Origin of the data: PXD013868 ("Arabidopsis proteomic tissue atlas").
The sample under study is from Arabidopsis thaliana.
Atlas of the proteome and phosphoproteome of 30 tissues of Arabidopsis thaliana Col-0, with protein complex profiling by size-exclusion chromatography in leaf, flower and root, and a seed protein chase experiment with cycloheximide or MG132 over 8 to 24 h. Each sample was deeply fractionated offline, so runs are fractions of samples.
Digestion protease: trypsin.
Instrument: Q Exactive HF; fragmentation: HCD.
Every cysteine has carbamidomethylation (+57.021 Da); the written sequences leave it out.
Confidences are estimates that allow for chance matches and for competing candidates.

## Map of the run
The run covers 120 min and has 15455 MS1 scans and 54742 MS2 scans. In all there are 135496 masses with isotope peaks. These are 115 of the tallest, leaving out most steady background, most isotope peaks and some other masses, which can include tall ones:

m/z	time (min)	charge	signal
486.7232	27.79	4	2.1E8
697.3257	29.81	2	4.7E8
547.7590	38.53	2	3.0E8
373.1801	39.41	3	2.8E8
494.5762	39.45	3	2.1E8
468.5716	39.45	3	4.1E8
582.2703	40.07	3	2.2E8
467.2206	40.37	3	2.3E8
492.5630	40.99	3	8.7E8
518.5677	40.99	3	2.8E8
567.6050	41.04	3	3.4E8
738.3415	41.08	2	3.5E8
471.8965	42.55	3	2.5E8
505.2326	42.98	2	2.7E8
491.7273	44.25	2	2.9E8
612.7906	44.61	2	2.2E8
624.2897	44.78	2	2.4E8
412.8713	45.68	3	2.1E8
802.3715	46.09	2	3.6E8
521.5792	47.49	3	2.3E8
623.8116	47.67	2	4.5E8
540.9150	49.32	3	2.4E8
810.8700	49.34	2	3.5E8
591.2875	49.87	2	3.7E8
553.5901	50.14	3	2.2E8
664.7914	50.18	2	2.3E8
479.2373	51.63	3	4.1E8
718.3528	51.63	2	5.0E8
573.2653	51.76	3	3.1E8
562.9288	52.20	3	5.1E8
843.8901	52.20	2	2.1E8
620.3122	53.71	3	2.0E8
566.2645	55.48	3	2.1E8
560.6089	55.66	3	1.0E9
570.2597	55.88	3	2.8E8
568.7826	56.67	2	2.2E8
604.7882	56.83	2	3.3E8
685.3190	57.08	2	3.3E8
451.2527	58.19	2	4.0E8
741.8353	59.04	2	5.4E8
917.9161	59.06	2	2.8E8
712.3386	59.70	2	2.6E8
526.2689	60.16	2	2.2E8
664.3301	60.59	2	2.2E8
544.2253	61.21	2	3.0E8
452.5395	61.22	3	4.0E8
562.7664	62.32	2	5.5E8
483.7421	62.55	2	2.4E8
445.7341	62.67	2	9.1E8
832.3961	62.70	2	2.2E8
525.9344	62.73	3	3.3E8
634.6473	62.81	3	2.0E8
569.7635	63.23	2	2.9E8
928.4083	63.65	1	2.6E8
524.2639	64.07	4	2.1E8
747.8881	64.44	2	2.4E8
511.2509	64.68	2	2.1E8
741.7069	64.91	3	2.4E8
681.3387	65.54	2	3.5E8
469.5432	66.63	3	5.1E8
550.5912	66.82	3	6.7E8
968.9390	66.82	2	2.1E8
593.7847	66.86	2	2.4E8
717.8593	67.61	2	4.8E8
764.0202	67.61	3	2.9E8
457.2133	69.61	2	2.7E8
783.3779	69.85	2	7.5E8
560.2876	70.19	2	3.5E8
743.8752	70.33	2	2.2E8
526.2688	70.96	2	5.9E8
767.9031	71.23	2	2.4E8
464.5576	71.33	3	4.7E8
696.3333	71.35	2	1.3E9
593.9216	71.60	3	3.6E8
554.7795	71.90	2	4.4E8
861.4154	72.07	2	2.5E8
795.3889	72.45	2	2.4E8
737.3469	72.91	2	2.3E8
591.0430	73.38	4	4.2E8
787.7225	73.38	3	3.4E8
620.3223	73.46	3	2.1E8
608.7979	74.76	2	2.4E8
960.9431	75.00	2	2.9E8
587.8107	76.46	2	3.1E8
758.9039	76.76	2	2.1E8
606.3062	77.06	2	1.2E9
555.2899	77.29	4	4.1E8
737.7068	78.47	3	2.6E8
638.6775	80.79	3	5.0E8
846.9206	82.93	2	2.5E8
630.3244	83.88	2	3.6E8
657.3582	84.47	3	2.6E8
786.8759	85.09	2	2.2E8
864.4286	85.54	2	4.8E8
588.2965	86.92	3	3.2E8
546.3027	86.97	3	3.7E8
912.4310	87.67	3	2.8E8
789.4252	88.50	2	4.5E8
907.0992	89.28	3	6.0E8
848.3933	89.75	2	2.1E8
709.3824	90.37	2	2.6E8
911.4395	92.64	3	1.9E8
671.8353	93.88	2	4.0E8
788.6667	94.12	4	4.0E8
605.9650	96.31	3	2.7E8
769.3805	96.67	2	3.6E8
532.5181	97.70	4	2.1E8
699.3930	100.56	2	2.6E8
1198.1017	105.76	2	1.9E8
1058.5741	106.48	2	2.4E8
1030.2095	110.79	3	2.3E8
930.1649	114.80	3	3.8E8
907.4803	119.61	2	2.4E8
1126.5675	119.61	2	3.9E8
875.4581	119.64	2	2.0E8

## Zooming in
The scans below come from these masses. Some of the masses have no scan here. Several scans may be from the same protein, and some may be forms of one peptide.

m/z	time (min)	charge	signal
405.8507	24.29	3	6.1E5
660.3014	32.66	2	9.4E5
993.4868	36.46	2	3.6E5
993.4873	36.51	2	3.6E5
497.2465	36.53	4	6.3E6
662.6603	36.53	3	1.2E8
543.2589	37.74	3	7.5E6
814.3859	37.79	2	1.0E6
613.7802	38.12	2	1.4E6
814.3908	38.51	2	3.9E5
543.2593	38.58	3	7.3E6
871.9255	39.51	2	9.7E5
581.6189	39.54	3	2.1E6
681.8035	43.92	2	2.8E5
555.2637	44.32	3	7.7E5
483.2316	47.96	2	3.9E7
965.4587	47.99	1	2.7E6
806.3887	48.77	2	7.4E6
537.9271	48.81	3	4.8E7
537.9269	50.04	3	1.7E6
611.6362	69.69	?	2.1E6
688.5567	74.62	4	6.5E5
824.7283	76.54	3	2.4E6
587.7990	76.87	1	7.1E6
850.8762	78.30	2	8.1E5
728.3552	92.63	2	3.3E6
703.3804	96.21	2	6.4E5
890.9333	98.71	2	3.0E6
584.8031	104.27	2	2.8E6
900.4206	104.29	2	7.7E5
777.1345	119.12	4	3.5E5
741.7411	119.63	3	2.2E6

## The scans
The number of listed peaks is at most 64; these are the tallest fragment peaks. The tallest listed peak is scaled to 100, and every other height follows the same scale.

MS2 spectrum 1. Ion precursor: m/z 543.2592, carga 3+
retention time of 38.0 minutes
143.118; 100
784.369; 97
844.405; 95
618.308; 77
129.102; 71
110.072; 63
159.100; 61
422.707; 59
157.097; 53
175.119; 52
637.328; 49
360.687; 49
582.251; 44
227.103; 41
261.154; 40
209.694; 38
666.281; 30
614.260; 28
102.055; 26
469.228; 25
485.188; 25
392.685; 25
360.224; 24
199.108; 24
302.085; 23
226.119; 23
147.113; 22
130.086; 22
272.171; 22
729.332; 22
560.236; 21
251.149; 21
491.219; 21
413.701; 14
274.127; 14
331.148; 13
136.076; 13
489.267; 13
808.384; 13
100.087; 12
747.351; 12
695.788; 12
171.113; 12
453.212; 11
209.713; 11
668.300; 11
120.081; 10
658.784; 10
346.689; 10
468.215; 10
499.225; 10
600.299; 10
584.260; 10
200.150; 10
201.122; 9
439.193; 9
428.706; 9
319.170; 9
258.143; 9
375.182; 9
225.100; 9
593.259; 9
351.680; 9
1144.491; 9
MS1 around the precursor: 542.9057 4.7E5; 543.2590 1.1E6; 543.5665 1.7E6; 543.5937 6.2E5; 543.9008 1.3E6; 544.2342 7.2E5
Assigned peaks:
147.11 → y1+
261.15 → y2+
360.22 → y3+
489.27 → y4+
618.31 → y5+
747.35 → y6+
844.41 → y7+
422.71 → y7++
729.33 → y12++
171.11 → b2+
637.33 → b6+
319.17 → b6++
784.37 → b7+
392.69 → b7++
129.10 → y1-H2O+
130.09 → y1-NH3+
600.30 → y5-H2O+
413.70 → y7-H2O++
143.12 → a2+
199.11 → internal-PE-CO
225.10 → internal-HS
227.10 → internal-PE
251.15 → internal-IH
485.19 → internal-PEEE
102.06 → immonium E
110.07 → immonium H
Top candidate: GIIHSEM(ox)PEEEVNK
Chance of being right: 0.99
Protein: Pirin-like protein 2 (PRN2, Q9ZW82)

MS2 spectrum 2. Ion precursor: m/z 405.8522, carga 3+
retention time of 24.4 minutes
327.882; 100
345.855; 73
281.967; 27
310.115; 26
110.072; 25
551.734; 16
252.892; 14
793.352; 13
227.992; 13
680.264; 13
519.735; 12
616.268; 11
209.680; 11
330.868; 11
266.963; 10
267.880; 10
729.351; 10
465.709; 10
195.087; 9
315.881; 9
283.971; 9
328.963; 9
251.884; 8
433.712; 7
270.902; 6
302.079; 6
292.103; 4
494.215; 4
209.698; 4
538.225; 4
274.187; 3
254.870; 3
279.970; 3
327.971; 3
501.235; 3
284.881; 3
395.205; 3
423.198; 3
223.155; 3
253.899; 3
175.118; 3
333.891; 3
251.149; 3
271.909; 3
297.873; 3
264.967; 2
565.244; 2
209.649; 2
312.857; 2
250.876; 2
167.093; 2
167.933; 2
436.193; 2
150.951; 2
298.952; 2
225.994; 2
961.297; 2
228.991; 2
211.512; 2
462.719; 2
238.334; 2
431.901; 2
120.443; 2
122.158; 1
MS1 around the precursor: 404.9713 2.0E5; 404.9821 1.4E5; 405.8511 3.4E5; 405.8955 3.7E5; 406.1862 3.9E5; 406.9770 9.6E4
Assigned peaks:
175.12 → y1+
436.19 → y3+
565.24 → y4+
680.26 → y5+
793.35 → y6+
465.71 → y7++
494.22 → y8++
551.73 → y9++
423.20 → b4+
616.27 → y5-CH4SO+
729.35 → y6-CH4SO+
433.71 → y7-CH4SO++
519.74 → y9-CH4SO++
395.21 → a4+
110.07 → immonium H
Top candidate: IDGHIDEM(ox)NR
Chance of being right: 0.99
Protein: COP9 signalosome complex subunit 2 (CSN2, Q8W207)

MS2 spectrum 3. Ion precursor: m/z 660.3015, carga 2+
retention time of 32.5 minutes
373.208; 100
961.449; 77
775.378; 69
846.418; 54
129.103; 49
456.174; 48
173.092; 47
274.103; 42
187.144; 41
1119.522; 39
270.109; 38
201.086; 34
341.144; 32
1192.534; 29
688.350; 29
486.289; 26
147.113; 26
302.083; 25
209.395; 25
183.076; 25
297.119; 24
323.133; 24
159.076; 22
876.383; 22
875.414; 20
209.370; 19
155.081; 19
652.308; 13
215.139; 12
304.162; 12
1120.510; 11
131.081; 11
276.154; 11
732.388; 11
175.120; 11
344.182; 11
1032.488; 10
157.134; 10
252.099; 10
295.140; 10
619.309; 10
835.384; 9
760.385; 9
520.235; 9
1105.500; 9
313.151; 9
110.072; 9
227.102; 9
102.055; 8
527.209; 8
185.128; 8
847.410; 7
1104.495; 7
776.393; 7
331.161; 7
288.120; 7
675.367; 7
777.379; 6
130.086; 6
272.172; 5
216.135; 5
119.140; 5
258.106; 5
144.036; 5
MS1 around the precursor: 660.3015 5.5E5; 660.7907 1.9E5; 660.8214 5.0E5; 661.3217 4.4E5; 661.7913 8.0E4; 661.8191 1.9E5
Assigned peaks:
147.11 → y1+
276.15 → y2+
373.21 → y3+
486.29 → y4+
688.35 → y6+
775.38 → y7+
846.42 → y8+
961.45 → y9+
1032.49 → y10+
1119.52 → y11+
201.09 → b2+
288.12 → b3+
129.10 → y1-H2O+
130.09 → y1-NH3+
183.08 → b2-H2O+
270.11 → b3-H2O+
341.14 → b4-H2O+
456.17 → b5-H2O+
527.21 → b6-H2O+
102.06 → a1+
173.09 → a2+
131.08 → internal-AS-CO
159.08 → internal-AS
227.10 → internal-PE
258.11 → internal-ADA
274.10 → internal-SAD
Top candidate: EASADASSDLPEK
Chance of being right: 0.99
Protein: Protein MODIFIER OF SNC1 11 (MOS11, Q9LZ08)
Probable co-eluting peptide: KSDEEIVSEER, charge 2, m/z 660.82; its peaks: y1+ 175.12, b2+ 216.14, y2+ 304.16, b3+ 331.16, y4+ 520.24, y6+ 732.39, y9+ 1105.50, y10+ 1192.53

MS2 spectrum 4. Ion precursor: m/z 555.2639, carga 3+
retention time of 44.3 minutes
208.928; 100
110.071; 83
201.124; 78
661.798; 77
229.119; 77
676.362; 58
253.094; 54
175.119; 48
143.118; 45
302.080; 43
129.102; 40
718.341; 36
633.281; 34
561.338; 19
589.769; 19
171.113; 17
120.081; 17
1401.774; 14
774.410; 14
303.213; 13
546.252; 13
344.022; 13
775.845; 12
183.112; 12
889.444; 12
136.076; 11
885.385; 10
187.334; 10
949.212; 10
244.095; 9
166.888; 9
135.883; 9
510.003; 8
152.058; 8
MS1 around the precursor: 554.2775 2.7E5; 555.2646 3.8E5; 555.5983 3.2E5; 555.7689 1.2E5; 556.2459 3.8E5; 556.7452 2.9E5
Assigned peaks:
175.12 → y1+
303.21 → y2+
774.41 → y6+
889.44 → y7+
546.25 → y9++
589.77 → y10++
633.28 → y11++
661.80 → y12++
718.34 → y13++
775.85 → y14++
229.12 → b2+
201.12 → a2+
143.12 → internal-LG-CO
171.11 → internal-LG
244.10 → internal-DQ
Top candidate: LDLGSSSDDQDDIKR
Chance of being right: 0.99
Protein: Electron carrier/iron ion-binding protein (At1g32730, A0A178WNL1)

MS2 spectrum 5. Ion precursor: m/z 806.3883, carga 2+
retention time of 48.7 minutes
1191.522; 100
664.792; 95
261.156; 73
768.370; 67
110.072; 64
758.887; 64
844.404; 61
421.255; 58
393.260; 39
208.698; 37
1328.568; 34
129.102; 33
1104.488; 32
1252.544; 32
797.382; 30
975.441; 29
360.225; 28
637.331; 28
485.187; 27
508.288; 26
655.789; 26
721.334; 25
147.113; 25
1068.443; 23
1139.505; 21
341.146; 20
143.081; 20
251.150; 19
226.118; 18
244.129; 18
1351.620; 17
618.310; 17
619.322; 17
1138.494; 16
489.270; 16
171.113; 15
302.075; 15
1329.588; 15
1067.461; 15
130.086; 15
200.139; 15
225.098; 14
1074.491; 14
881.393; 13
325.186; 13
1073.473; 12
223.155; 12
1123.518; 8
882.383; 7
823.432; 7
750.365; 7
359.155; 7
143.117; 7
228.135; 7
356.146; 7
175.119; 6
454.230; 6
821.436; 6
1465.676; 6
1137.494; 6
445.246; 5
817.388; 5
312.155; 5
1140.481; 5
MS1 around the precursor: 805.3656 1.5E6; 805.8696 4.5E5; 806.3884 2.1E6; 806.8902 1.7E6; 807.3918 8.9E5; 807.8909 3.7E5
Against scan 1, this peptide measures about 15.99 Da lighter. Shared peaks include that scan's b2+, b6+, y1+, y2+, y3+, y4+, y5+ and y7+. Moved by the same mass, divided by the ion's charge: that scan's b7+ to 768.37, y12++ to 721.33.
Assigned peaks:
147.11 → y1+
261.16 → y2+
360.23 → y3+
489.27 → y4+
618.31 → y5+
844.40 → y7+
975.44 → y8+
1104.49 → y9+
1191.52 → y10+
1328.57 → y11+
664.79 → y11++
721.33 → y12++
171.11 → b2+
421.26 → b4+
508.29 → b5+
637.33 → b6+
768.37 → b7+
1123.52 → b10+
1252.54 → b11+
1351.62 → b12+
129.10 → y1-H2O+
130.09 → y1-NH3+
244.13 → y2-NH3+
655.79 → y11-H2O++
619.32 → b6-H2O+
750.37 → b7-H2O+
143.12 → a2+
393.26 → a4+
797.38 → precursor-H2O++
223.16 → internal-IH-CO
225.10 → internal-HS
251.15 → internal-IH
356.15 → internal-PEE
485.19 → internal-PEEE
110.07 → immonium H
Top candidate: GIIHSEMPEEEVNK
Chance of being right: 0.99
Protein: Pirin-like protein 2 (PRN2, Q9ZW82)

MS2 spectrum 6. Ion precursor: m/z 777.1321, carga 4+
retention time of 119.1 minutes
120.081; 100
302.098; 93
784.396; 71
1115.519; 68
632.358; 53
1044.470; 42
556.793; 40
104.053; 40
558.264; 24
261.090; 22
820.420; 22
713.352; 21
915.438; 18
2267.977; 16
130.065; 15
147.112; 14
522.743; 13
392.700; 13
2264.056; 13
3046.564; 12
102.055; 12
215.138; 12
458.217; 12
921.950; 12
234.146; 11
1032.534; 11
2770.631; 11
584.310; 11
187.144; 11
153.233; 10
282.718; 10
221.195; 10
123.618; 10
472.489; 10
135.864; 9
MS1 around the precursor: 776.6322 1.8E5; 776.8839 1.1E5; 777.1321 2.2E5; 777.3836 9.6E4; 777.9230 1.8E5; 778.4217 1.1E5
Assigned peaks:
147.11 → y1+
234.15 → y2+
632.36 → y6+
556.79 → y10++
820.42 → y15++
584.31 → b5+
713.35 → b6+
784.40 → b7+
392.70 → b7++
915.44 → b8+
458.22 → b8++
1044.47 → b9+
522.74 → b9++
1115.52 → b10+
558.26 → b10++
187.14 → internal-LT-CO
215.14 → internal-LT
261.09 → internal-ME
102.06 → immonium E
104.05 → immonium M
120.08 → immonium F
Top candidate: RGQLEEAMEAFTTALDIDPM(ox)HVPSLTSK with an M+2 precursor
Chance of being right: 0.90
Protein: Protein NPGR2 (NPGR2, Q66GN3)

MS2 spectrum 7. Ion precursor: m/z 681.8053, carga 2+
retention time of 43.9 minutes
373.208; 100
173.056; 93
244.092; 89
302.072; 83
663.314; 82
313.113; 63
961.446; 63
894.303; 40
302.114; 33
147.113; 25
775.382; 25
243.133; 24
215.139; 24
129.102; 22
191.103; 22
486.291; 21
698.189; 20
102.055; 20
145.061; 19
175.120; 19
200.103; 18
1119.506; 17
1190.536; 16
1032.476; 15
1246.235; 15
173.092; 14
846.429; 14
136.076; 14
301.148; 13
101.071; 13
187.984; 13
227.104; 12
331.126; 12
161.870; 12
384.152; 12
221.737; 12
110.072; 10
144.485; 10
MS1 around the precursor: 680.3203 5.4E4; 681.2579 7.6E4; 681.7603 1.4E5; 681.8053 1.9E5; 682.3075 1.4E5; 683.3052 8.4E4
Compared with scan 3, this peptide measures about 43.01 Da heavier. The peaks in common include scan 3's y1+, y3+, y4+, y7+, y8+, y9+, y10+ and y11+. Moved by the same mass: scan 3's b2+ to 244.09, b3+ to 331.13.
Assigned peaks:
147.11 → y1+
373.21 → y3+
486.29 → y4+
775.38 → y7+
846.43 → y8+
961.45 → y9+
1032.48 → y10+
1119.51 → y11+
1190.54 → y12+
173.06 → b1+
244.09 → b2+
331.13 → b3+
129.10 → y1-H2O+
313.11 → b3-H2O+
384.15 → b4-H2O+
145.06 → a1+
227.10 → internal-PE
102.06 → immonium E
Top candidate: (carb)-EASADASSDLPEK
Chance of being right: 0.90
Protein: Protein MODIFIER OF SNC1 11 (MOS11, Q9LZ08)

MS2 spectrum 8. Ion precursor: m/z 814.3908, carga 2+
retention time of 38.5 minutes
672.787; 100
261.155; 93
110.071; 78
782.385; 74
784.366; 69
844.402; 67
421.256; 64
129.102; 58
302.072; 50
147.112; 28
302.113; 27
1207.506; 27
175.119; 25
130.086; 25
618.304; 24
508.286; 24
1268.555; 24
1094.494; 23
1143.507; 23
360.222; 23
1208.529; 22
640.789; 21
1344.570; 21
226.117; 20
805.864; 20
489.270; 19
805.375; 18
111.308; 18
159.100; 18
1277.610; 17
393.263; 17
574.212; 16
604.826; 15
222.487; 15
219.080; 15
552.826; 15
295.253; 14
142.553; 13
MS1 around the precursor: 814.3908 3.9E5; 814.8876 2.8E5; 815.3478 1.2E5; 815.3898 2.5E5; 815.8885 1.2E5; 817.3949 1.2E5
The same neutral mass as scan 1, in a different charge state. The peaks in common include that scan's b7+, y1+, y2+, y3+, y4+, y5+ and y7+.
Assigned peaks:
147.11 → y1+
261.16 → y2+
360.22 → y3+
489.27 → y4+
618.30 → y5+
844.40 → y7+
1207.51 → y10+
1344.57 → y11+
672.79 → y11++
421.26 → b4+
508.29 → b5+
784.37 → b7+
1268.56 → b11+
129.10 → y1-H2O+
130.09 → y1-NH3+
1143.51 → y10-CH4SO+
640.79 → y11-CH4SO++
782.39 → precursor-CH4SO++
805.38 → precursor-H2O++
805.86 → precursor-NH3++
110.07 → immonium H
Top candidate: GIIHSEM(ox)PEEEVNK
Chance of being right: 0.90
Protein: Pirin-like protein 2 (PRN2, Q9ZW82)

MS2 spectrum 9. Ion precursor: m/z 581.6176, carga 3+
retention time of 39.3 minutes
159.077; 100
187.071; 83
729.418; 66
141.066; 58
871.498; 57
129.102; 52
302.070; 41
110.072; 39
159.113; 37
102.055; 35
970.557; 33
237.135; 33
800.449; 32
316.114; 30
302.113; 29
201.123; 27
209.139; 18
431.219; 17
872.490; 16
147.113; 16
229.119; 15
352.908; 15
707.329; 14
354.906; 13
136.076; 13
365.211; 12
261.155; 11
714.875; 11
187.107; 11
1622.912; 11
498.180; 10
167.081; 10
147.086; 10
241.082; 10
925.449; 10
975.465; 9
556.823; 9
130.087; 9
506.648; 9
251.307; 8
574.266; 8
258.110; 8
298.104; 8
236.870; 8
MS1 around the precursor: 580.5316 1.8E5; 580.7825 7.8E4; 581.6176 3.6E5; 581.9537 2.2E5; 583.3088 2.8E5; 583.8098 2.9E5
Assigned peaks:
147.11 → y1+
729.42 → y6+
365.21 → y6++
800.45 → y7+
871.50 → y8+
970.56 → y9+
556.82 → y11++
187.07 → b2+
316.11 → b3+
129.10 → y1-H2O+
130.09 → y1-NH3+
298.10 → b3-H2O+
159.08 → a2+
201.12 → internal-EV-CO
229.12 → internal-EV
102.06 → immonium E
Top candidate: GEEGEEAAVAAPEEVKK
Chance of being right: 0.99
Protein: Small ribosomal subunit protein eS8z (RPS8A, Q93VG5)

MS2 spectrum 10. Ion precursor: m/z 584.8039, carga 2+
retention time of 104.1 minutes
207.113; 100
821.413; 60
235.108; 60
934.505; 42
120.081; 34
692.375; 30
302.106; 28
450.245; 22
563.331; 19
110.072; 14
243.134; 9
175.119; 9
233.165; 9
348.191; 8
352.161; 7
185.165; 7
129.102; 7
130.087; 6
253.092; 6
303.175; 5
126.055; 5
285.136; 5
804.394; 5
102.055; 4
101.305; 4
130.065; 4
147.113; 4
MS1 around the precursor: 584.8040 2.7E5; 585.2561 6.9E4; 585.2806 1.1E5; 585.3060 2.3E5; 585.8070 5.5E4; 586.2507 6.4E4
Assigned peaks:
175.12 → y1+
303.18 → y2+
450.25 → y3+
563.33 → y4+
692.38 → y5+
821.41 → y6+
934.51 → y7+
235.11 → b2+
348.19 → b3+
804.39 → y6-NH3+
207.11 → a2+
243.13 → internal-IE
102.06 → immonium E
120.08 → immonium F
Top candidate: SFIEELFQR
Chance of being right: 0.99
Protein: DExH-box ATP-dependent RNA helicase DExH15 chloroplastic (ISE2, B9DFG3)

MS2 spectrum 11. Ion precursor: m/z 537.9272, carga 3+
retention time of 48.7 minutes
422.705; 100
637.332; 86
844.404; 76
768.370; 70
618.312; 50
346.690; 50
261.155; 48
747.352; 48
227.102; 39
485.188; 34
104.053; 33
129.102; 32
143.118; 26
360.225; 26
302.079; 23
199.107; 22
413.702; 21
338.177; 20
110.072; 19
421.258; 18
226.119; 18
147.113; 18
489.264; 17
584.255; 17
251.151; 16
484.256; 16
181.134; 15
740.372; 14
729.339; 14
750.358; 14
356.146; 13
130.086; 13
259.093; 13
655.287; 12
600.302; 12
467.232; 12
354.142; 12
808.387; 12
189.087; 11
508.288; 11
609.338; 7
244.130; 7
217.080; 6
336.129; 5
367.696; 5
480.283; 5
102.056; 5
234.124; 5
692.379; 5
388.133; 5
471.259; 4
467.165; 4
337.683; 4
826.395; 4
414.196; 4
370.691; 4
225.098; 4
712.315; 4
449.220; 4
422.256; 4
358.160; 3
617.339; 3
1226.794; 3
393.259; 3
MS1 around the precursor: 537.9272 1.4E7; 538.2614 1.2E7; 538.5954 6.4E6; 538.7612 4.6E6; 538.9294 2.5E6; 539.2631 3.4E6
The same neutral mass as scan 5, in a different charge state and at about the same time. Shared peaks include that scan's b6+, b7+, y1+, y2+, y3+, y4+, y5+ and y7+.
Assigned peaks:
147.11 → y1+
261.16 → y2+
360.23 → y3+
489.26 → y4+
618.31 → y5+
747.35 → y6+
844.40 → y7+
422.71 → y7++
421.26 → b4+
508.29 → b5+
637.33 → b6+
768.37 → b7+
129.10 → y1-H2O+
130.09 → y1-NH3+
244.13 → y2-NH3+
471.26 → y4-H2O+
600.30 → y5-H2O+
729.34 → y6-H2O+
826.40 → y7-H2O+
413.70 → y7-H2O++
414.20 → y7-NH3++
750.36 → b7-H2O+
143.12 → a2+
393.26 → a4+
609.34 → a6+
740.37 → a7+
189.09 → internal-SE-CO
199.11 → internal-PE-CO
217.08 → internal-SE
225.10 → internal-HS
227.10 → internal-PE
251.15 → internal-IH
259.09 → internal-EE
336.13 → internal-HSE-H2O
354.14 → internal-HSE
356.15 → internal-PEE
358.16 → internal-EEV
388.13 → internal-EEE
485.19 → internal-PEEE
584.26 → internal-PEEEV
102.06 → immonium E
104.05 → immonium M
110.07 → immonium H
Top candidate: GIIHSEMPEEEVNK
Chance of being right: 0.99
Protein: Pirin-like protein 2 (PRN2, Q9ZW82)

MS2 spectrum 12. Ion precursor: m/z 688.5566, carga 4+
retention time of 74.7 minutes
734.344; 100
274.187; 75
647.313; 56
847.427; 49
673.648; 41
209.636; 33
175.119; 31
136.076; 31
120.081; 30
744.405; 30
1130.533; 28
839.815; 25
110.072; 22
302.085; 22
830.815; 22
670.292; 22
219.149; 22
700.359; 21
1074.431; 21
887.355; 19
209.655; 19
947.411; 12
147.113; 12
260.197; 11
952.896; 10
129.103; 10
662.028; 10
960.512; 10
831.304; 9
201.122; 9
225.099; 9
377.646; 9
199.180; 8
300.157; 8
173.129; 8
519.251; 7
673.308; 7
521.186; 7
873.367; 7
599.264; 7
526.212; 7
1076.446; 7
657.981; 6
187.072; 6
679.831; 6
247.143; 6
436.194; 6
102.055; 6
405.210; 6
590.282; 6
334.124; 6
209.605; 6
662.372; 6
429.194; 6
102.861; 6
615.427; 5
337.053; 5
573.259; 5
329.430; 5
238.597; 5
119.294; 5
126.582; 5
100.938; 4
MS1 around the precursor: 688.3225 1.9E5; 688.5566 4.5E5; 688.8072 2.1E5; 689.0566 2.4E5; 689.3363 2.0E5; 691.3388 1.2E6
Assigned peaks:
175.12 → y1+
405.21 → y3+
519.25 → y4+
647.31 → y6+
734.34 → y7+
847.43 → y8+
960.51 → y9+
1074.43 → b8+
839.82 → b14++
952.90 → b16++
573.26 → y5-NH3+
830.82 → b14-H2O++
831.30 → b14-NH3++
887.36 → b15-H2O++
173.13 → internal-SI-CO
201.12 → internal-SI
219.15 → internal-FV-CO
247.14 → internal-FV
102.06 → immonium E
110.07 → immonium H
120.08 → immonium F
Top candidate: MHFHDCFVQGCDGSILISGANTER
Chance of being right: 0.90
Protein: Peroxidase 71 (PER71, Q43387)

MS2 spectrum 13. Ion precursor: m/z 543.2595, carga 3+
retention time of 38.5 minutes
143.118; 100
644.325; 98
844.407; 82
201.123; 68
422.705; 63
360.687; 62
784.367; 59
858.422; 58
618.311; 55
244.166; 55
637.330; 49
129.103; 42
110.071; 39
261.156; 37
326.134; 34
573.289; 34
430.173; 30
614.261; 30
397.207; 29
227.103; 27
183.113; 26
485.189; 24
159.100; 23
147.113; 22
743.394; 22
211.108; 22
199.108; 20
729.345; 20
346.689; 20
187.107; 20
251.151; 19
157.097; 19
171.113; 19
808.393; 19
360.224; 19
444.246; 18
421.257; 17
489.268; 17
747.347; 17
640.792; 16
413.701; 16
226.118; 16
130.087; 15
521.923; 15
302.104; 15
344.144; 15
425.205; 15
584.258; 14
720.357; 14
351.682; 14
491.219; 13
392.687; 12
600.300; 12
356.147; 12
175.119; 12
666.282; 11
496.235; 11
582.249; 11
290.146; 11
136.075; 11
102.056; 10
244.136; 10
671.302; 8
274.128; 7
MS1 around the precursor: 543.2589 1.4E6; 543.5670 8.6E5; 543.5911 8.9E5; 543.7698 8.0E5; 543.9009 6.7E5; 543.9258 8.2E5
Same precursor as scan 1. Shared peaks include that scan's y1+, y2+, y3+, y4+, y5+, y6+, y7+ and y7++.
Assigned peaks:
147.11 → y1+
261.16 → y2+
360.22 → y3+
489.27 → y4+
618.31 → y5+
747.35 → y6+
844.41 → y7+
422.71 → y7++
171.11 → b2+
421.26 → b4+
637.33 → b6+
784.37 → b7+
392.69 → b7++
129.10 → y1-H2O+
130.09 → y1-NH3+
600.30 → y5-H2O+
413.70 → y7-H2O++
143.12 → a2+
521.92 → precursor-CH4SO+++
356.15 → internal-PEE
485.19 → internal-PEEE
584.26 → internal-PEEEV
102.06 → immonium E
110.07 → immonium H
Top candidate: GIIHSEM(ox)PEEEVNK
Chance of being right: 0.99
Protein: Pirin-like protein 2 (PRN2, Q9ZW82)
Probable co-eluting peptide: EVDVAEAEPK, charge 2, m/z 543.77; its peaks: y2+ 244.17, b3+ 344.14, y4+ 444.25, y5+ 573.29, y6+ 644.33, y7+ 743.39, y8+ 858.42

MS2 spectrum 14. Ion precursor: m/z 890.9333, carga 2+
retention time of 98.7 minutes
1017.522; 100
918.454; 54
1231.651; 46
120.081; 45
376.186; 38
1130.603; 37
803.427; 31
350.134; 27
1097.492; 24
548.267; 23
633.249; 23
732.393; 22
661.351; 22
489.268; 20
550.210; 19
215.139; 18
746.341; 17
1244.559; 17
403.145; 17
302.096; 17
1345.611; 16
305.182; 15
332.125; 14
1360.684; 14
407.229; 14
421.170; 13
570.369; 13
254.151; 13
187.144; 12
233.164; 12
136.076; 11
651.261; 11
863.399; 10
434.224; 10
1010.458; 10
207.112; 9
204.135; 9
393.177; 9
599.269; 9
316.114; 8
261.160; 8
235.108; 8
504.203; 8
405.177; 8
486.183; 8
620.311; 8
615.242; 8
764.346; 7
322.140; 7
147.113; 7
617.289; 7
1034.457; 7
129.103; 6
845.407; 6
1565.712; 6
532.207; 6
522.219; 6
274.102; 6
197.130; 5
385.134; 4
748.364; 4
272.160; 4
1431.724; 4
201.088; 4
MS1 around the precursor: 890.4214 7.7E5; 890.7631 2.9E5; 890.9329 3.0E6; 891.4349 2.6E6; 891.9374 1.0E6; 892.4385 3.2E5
Assigned peaks:
147.11 → y1+
204.14 → y2+
305.18 → y3+
434.22 → y4+
548.27 → y5+
661.35 → y6+
732.39 → y7+
803.43 → y8+
918.45 → y9+
1017.52 → y10+
1130.60 → y11+
1231.65 → y12+
1360.68 → y13+
1431.72 → y14+
235.11 → b2+
350.13 → b3+
421.17 → b4+
550.21 → b5+
651.26 → b6+
764.35 → b7+
129.10 → y1-H2O+
332.13 → b3-H2O+
532.21 → b5-H2O+
633.25 → b6-H2O+
746.34 → b7-H2O+
845.41 → b8-H2O+
207.11 → a2+
322.14 → a3+
393.18 → a4+
522.22 → a5+
187.14 → internal-TI-CO
197.13 → internal-TI-H2O
201.09 → internal-AE
215.14 → internal-TI
274.10 → internal-SDA
316.11 → internal-DAE
403.15 → internal-SDAE
120.08 → immonium F
Top candidate: FSDAETIVDAALNETGK
Chance of being right: 0.99
Protein: Protein NPGR2 (NPGR2, Q66GN3)

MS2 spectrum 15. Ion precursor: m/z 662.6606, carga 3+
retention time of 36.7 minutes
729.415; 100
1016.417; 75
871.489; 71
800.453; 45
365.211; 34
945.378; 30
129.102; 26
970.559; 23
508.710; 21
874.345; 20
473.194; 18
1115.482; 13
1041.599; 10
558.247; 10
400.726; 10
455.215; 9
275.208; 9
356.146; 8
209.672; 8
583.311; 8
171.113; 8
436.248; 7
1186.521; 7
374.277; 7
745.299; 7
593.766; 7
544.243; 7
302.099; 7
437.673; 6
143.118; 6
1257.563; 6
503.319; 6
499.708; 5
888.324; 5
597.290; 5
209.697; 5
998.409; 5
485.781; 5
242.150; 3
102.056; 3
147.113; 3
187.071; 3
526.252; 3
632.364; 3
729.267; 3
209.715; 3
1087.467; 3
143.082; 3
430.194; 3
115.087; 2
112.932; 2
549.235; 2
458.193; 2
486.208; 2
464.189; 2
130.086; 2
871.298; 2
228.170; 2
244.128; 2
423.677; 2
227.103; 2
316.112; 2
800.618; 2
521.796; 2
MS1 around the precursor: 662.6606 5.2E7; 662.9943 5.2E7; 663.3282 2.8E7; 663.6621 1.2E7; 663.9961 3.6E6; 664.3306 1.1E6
Compared with scan 9, this peptide measures about 243.13 Da heavier. Recurring here: that scan's y1+, y6+, y6++, y7+, y8+ and y9+. Shifted by that mass: that scan's b2+ to 430.19 (b4+ here).
Assigned peaks:
147.11 → y1+
275.21 → y2+
374.28 → y3+
503.32 → y4+
632.36 → y5+
729.42 → y6+
365.21 → y6++
800.45 → y7+
400.73 → y7++
871.49 → y8+
436.25 → y8++
970.56 → y9+
485.78 → y9++
1041.60 → y10+
244.13 → b2+
430.19 → b4+
745.30 → b7+
874.35 → b8+
437.67 → b8++
945.38 → b9+
473.19 → b9++
1016.42 → b10+
508.71 → b10++
1115.48 → b11+
558.25 → b11++
1186.52 → b12+
593.77 → b12++
1257.56 → b13+
129.10 → y1-H2O+
130.09 → y1-NH3+
227.10 → b2-NH3+
464.19 → b9-H2O++
998.41 → b10-H2O+
499.71 → b10-H2O++
549.24 → b11-H2O++
115.09 → internal-AA-CO
143.08 → internal-AA
143.12 → internal-AV-CO
171.11 → internal-AV
187.07 → internal-GE
228.17 → internal-VK
242.15 → internal-AAV
302.10 → internal-DGE
316.11 → internal-GEE
356.15 → internal-PEE
455.22 → internal-PEEV
583.31 → internal-PEEVK
102.06 → immonium E
Top candidate: KDGEEGEEAAVAAPEEVKK
Chance of being right: 0.99
Protein: Small ribosomal subunit protein eS8z (RPS8A, Q93VG5)

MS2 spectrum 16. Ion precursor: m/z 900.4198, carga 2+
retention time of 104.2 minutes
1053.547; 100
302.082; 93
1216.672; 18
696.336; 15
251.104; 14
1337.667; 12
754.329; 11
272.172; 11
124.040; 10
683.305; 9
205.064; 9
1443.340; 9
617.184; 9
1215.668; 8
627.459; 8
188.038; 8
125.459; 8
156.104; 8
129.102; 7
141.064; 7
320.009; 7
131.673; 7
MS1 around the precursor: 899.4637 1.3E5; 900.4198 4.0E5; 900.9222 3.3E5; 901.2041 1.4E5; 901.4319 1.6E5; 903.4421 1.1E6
Assigned peaks:
696.34 → y5+
1053.55 → y8+
1337.67 → y11+
205.06 → b2+
129.10 → y1-H2O+
141.06 → b2-CH4SO+
617.18 → b6-NH3+
683.31 → b7-CH4SO+
Top candidate: GM(ox)EEGNLPFICLEFK
Chance of being right: 0.90
Protein: DExH-box ATP-dependent RNA helicase DExH15 chloroplastic (ISE2, B9DFG3)

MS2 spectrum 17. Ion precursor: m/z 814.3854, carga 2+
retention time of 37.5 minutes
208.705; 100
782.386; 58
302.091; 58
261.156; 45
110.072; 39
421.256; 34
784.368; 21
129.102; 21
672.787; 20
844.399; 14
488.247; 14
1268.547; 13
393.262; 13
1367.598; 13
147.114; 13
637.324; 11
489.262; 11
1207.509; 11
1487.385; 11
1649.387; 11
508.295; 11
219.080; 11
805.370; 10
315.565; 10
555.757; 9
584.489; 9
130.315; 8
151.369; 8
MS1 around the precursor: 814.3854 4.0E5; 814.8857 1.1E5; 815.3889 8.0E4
The same neutral mass as scan 13, at another charge. The peaks in common include that scan's b4+, b6+, b7+, y1+, y2+, y4+ and y7+.
Assigned peaks:
147.11 → y1+
261.16 → y2+
489.26 → y4+
844.40 → y7+
1207.51 → y10+
672.79 → y11++
421.26 → b4+
508.30 → b5+
637.32 → b6+
784.37 → b7+
1268.55 → b11+
1367.60 → b12+
129.10 → y1-H2O+
393.26 → a4+
782.39 → precursor-CH4SO++
805.37 → precursor-H2O++
110.07 → immonium H
Top candidate: GIIHSEM(ox)PEEEVNK
Chance of being right: 0.99
Protein: Pirin-like protein 2 (PRN2, Q9ZW82)

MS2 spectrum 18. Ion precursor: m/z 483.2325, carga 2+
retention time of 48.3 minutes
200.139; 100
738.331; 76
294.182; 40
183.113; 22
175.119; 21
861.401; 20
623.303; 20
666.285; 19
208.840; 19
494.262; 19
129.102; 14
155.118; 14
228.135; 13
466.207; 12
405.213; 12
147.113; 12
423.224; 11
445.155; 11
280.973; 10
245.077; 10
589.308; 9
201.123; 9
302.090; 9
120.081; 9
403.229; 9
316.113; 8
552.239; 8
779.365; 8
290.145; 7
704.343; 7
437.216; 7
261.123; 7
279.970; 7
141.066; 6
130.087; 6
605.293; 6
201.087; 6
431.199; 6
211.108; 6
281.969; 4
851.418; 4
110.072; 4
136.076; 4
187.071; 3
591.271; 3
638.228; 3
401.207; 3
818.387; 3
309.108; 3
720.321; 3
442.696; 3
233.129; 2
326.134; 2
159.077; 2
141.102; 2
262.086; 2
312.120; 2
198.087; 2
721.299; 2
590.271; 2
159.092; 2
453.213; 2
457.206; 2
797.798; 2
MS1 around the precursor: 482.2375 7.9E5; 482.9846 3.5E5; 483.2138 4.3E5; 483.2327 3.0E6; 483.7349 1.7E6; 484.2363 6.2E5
Assigned peaks:
147.11 → y1+
294.18 → y2+
423.22 → y3+
494.26 → y4+
623.30 → y5+
738.33 → y6+
851.42 → y7+
228.14 → b2+
129.10 → y1-H2O+
130.09 → y1-NH3+
405.21 → y3-H2O+
605.29 → y5-H2O+
720.32 → y6-H2O+
721.30 → y6-NH3+
211.11 → b2-NH3+
326.13 → b3-NH3+
200.14 → a2+
201.09 → internal-EA
245.08 → internal-DE
316.11 → internal-DEA
445.16 → internal-DEAE
120.08 → immonium F
Top candidate: NLDEAEFK
Chance of being right: 0.99
Protein: Gamma carbonic anhydrase 3, mitochondrial (GAMMACA3, Q94AU7)

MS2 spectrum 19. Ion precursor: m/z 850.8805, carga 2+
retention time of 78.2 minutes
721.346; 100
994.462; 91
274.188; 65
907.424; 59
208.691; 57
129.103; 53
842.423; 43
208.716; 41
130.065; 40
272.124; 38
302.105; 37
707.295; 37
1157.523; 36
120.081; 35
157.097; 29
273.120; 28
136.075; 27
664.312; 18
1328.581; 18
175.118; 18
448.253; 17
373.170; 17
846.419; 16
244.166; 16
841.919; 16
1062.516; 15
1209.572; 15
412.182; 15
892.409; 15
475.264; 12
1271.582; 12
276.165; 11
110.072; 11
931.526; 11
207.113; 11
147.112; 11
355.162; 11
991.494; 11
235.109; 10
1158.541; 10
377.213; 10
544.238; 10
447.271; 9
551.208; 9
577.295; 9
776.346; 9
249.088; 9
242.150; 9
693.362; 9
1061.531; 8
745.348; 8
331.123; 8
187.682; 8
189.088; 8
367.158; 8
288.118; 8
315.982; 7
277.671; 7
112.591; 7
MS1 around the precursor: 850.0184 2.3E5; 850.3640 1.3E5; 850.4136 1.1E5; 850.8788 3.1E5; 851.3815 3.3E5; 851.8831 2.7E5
Assigned peaks:
175.12 → y1+
276.17 → y2+
377.21 → y3+
448.25 → y4+
577.30 → y5+
721.35 → y7+
907.42 → y8+
994.46 → y9+
1157.52 → y10+
1271.58 → y11+
1328.58 → y12+
157.10 → b1+
272.12 → b2+
373.17 → b3+
544.24 → b5+
707.30 → b6+
355.16 → b3-H2O+
412.18 → b4-H2O+
129.10 → a1+
273.12 → internal-TGN
288.12 → internal-SEA
136.08 → immonium Y
Top candidate: (carb)-LDTGNYSWGSEATTR
Chance of being right: 0.90
Protein: Small ribosomal subunit protein eS8z (RPS8A, Q93VG5)

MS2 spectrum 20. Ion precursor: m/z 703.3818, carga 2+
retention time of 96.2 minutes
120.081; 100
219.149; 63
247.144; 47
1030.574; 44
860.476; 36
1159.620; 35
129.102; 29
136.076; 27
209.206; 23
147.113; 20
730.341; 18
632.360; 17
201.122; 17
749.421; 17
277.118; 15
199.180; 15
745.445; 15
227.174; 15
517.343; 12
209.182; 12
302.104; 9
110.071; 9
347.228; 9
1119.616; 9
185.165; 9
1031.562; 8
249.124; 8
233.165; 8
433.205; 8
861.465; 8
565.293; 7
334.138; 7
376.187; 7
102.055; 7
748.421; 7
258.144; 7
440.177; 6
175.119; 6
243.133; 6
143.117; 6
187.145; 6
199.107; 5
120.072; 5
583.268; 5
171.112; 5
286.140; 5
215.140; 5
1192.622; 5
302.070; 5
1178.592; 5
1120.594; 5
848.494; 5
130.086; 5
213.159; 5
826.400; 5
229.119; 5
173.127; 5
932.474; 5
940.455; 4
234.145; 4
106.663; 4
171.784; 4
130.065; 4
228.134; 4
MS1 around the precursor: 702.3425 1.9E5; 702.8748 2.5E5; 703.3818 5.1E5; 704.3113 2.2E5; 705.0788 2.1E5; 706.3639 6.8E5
Assigned peaks:
147.11 → y1+
347.23 → y3+
632.36 → y6+
745.45 → y7+
860.48 → y8+
1030.57 → y10+
1159.62 → y11+
247.14 → b2+
376.19 → b3+
433.21 → b4+
129.10 → y1-H2O+
130.09 → y1-NH3+
219.15 → a2+
143.12 → internal-GI-CO
171.11 → internal-GI
173.13 → internal-TV-CO
187.15 → internal-IT-CO
201.12 → internal-TV
215.14 → internal-IT
229.12 → internal-ID
249.12 → internal-FE-CO
277.12 → internal-FE
286.14 → internal-GID
334.14 → internal-FEG
102.06 → immonium E
120.08 → immonium F
Top candidate: VFEGIDIN(deam)GITVK
Chance of being right: 0.99
Protein: Protein NPGR2 (NPGR2, Q66GN3)

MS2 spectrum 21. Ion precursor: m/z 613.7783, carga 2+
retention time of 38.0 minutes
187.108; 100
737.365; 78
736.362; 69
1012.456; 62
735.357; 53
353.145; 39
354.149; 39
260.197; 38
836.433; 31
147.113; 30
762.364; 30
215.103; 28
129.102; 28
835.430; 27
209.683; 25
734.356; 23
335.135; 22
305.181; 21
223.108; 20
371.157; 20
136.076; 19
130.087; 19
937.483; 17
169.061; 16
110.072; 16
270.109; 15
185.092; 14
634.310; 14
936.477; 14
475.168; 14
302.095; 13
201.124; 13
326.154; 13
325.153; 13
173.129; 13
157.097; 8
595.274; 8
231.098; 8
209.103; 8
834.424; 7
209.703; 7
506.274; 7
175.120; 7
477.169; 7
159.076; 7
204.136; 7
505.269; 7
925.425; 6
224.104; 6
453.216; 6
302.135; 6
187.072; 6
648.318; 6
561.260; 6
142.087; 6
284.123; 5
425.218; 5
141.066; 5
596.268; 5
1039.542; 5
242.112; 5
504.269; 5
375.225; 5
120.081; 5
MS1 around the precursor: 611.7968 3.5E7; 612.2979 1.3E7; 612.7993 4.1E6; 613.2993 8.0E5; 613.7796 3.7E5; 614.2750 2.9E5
Assigned peaks:
147.11 → y1+
204.14 → y2+
305.18 → y3+
648.32 → y6+
762.36 → y7+
925.43 → y8+
1012.46 → y9+
215.10 → b2+
302.14 → b3+
129.10 → y1-H2O+
130.09 → y1-NH3+
284.12 → b3-H2O+
187.11 → a2+
136.08 → immonium Y
Top candidate: DVSYNDEVTGK
Chance of being right: 0.99
Protein: NAC103 (AXX17_At5g63650, A0A178UG27)

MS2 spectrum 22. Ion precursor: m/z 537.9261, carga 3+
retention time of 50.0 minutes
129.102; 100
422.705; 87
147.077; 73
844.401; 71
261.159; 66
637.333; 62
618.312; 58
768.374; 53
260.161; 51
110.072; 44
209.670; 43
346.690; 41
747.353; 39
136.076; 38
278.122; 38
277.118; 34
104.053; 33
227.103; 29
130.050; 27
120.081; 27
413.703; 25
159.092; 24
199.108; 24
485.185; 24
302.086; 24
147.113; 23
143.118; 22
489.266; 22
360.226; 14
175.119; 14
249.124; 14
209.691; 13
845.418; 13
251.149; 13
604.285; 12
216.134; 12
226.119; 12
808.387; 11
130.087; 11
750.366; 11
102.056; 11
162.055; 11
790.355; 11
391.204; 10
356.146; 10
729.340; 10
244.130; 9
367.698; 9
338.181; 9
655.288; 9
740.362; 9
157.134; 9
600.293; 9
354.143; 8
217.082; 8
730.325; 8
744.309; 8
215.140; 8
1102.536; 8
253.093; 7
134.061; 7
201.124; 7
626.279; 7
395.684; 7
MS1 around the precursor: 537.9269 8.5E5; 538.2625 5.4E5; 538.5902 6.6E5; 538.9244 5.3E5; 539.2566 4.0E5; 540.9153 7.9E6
The same precursor as scan 11. Shared peaks include that scan's y1+, y2+, y3+, y4+, y5+, y6+, y7+ and y7++.
Assigned peaks:
147.11 → y1+
261.16 → y2+
360.23 → y3+
489.27 → y4+
618.31 → y5+
747.35 → y6+
844.40 → y7+
422.71 → y7++
637.33 → b6+
768.37 → b7+
129.10 → y1-H2O+
130.09 → y1-NH3+
244.13 → y2-NH3+
600.29 → y5-H2O+
729.34 → y6-H2O+
730.33 → y6-NH3+
413.70 → y7-H2O++
750.37 → b7-H2O+
143.12 → a2+
199.11 → internal-PE-CO
217.08 → internal-SE
227.10 → internal-PE
251.15 → internal-IH
338.18 → internal-IHS
354.14 → internal-HSE
356.15 → internal-PEE
485.19 → internal-HSEM
102.06 → immonium E
104.05 → immonium M
110.07 → immonium H
Top candidate: GIIHSEMPEEEVNK
Chance of being right: 0.99
Protein: Pirin-like protein 2 (PRN2, Q9ZW82)

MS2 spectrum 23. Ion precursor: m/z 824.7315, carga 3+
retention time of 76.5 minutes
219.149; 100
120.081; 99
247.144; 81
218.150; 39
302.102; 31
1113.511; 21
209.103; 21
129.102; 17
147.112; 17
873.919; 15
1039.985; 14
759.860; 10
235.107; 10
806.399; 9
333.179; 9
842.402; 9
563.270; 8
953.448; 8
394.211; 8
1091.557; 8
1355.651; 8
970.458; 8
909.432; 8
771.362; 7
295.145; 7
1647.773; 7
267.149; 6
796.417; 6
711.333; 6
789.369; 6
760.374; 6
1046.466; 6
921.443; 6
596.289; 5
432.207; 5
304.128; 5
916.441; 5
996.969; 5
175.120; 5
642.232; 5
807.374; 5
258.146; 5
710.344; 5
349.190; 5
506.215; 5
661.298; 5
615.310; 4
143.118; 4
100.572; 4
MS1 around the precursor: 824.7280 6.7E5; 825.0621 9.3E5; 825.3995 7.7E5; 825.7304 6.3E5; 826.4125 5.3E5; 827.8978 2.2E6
Assigned peaks:
147.11 → y1+
218.15 → y2+
333.18 → y3+
563.27 → y5+
771.36 → y7+
842.40 → y8+
970.46 → y9+
1355.65 → y13+
759.86 → y14++
1647.77 → y15+
873.92 → y16++
909.43 → y17++
1039.99 → y20++
1113.51 → y21++
247.14 → b2+
394.21 → b3+
129.10 → y1-H2O+
996.97 → b19-H2O++
219.15 → a2+
209.10 → internal-AH
235.11 → internal-FS
258.15 → internal-SAV
267.15 → internal-FF-CO
295.15 → internal-FF
120.08 → immonium F
Top candidate: VFFSSSAVEYSNLAQAHATEN(deam)AK
Chance of being right: 0.99
Protein: Gamma carbonic anhydrase 3, mitochondrial (GAMMACA3, Q94AU7)

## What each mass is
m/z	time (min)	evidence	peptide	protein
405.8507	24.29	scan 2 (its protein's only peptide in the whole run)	IDGHIDEM(ox)NR	CSN2 (rests on one peptide)
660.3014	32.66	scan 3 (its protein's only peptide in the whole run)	EASADASSDLPEK	MOS11 (rests on one peptide)
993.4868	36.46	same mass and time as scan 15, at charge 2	KDGEEGEEAAVAAPEEVKK	RPS8A
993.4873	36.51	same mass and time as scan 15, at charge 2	KDGEEGEEAAVAAPEEVKK	RPS8A
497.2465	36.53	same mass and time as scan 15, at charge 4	KDGEEGEEAAVAAPEEVKK	RPS8A
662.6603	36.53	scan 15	KDGEEGEEAAVAAPEEVKK	RPS8A
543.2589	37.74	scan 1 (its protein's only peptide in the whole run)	GIIHSEM(ox)PEEEVNK	PRN2 (rests on one peptide)
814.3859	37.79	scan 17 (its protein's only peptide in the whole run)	GIIHSEM(ox)PEEEVNK	PRN2 (rests on one peptide)
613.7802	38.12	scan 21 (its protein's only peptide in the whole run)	DVSYNDEVTGK	NAC103 (A0A178UG27) (rests on one peptide)
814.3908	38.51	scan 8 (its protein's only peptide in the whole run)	GIIHSEM(ox)PEEEVNK	PRN2 (rests on one peptide)
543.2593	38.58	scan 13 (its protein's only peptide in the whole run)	GIIHSEM(ox)PEEEVNK	PRN2 (rests on one peptide)
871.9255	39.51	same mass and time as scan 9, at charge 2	GEEGEEAAVAAPEEVKK	RPS8A
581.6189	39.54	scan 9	GEEGEEAAVAAPEEVKK	RPS8A
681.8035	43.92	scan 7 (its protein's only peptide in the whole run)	(carb)-EASADASSDLPEK	MOS11 (rests on one peptide)
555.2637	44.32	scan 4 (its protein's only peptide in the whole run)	LDLGSSSDDQDDIKR	Electron carrier/iron ion-binding protein (A0A178WNL1) (rests on one peptide)
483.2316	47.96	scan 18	NLDEAEFK	GAMMACA3
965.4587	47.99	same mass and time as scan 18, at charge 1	NLDEAEFK	GAMMACA3
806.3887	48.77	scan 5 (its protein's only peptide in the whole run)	GIIHSEMPEEEVNK	PRN2 (rests on one peptide)
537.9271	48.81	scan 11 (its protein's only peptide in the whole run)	GIIHSEMPEEEVNK	PRN2 (rests on one peptide)
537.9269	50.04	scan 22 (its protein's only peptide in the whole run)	GIIHSEMPEEEVNK	PRN2 (rests on one peptide)
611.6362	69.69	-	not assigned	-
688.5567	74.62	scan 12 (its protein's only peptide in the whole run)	MHFHDCFVQGCDGSILISGANTER	PER71 (rests on one peptide)
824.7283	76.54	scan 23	VFFSSSAVEYSNLAQAHATEN(deam)AK	GAMMACA3
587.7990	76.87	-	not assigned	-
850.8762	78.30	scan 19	(carb)-LDTGNYSWGSEATTR	RPS8A
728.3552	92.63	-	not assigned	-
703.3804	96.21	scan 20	VFEGIDIN(deam)GITVK	NPGR2
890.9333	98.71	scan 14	FSDAETIVDAALNETGK	NPGR2
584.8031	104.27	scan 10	SFIEELFQR	ISE2
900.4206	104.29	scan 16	GM(ox)EEGNLPFICLEFK	ISE2
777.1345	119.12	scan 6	RGQLEEAMEAFTTALDIDPM(ox)HVPSLTSK with an M+2 precursor	NPGR2
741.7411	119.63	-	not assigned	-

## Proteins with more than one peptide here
- Scans 6, 14 and 20: 3 peptides of Protein NPGR2 (NPGR2, Q66GN3). These scans cover residues 112-124, 516-532 and 639-666 of its 739 residues.
- Scans 9, 15 and 19: 3 peptides of Small ribosomal subunit protein eS8z (RPS8A, Q93VG5). These scans cover residues 61-75 and 134-152 of its 222 residues.
- Scans 10 and 16: 2 peptides of DExH-box ATP-dependent RNA helicase DExH15 chloroplastic (ISE2, B9DFG3). These scans cover residues 511-519 and 741-755 of its 1171 residues.
- Scans 18 and 23: 2 peptides of Gamma carbonic anhydrase 3, mitochondrial (GAMMACA3, Q94AU7). These scans cover residues 198-228 of its 258 residues.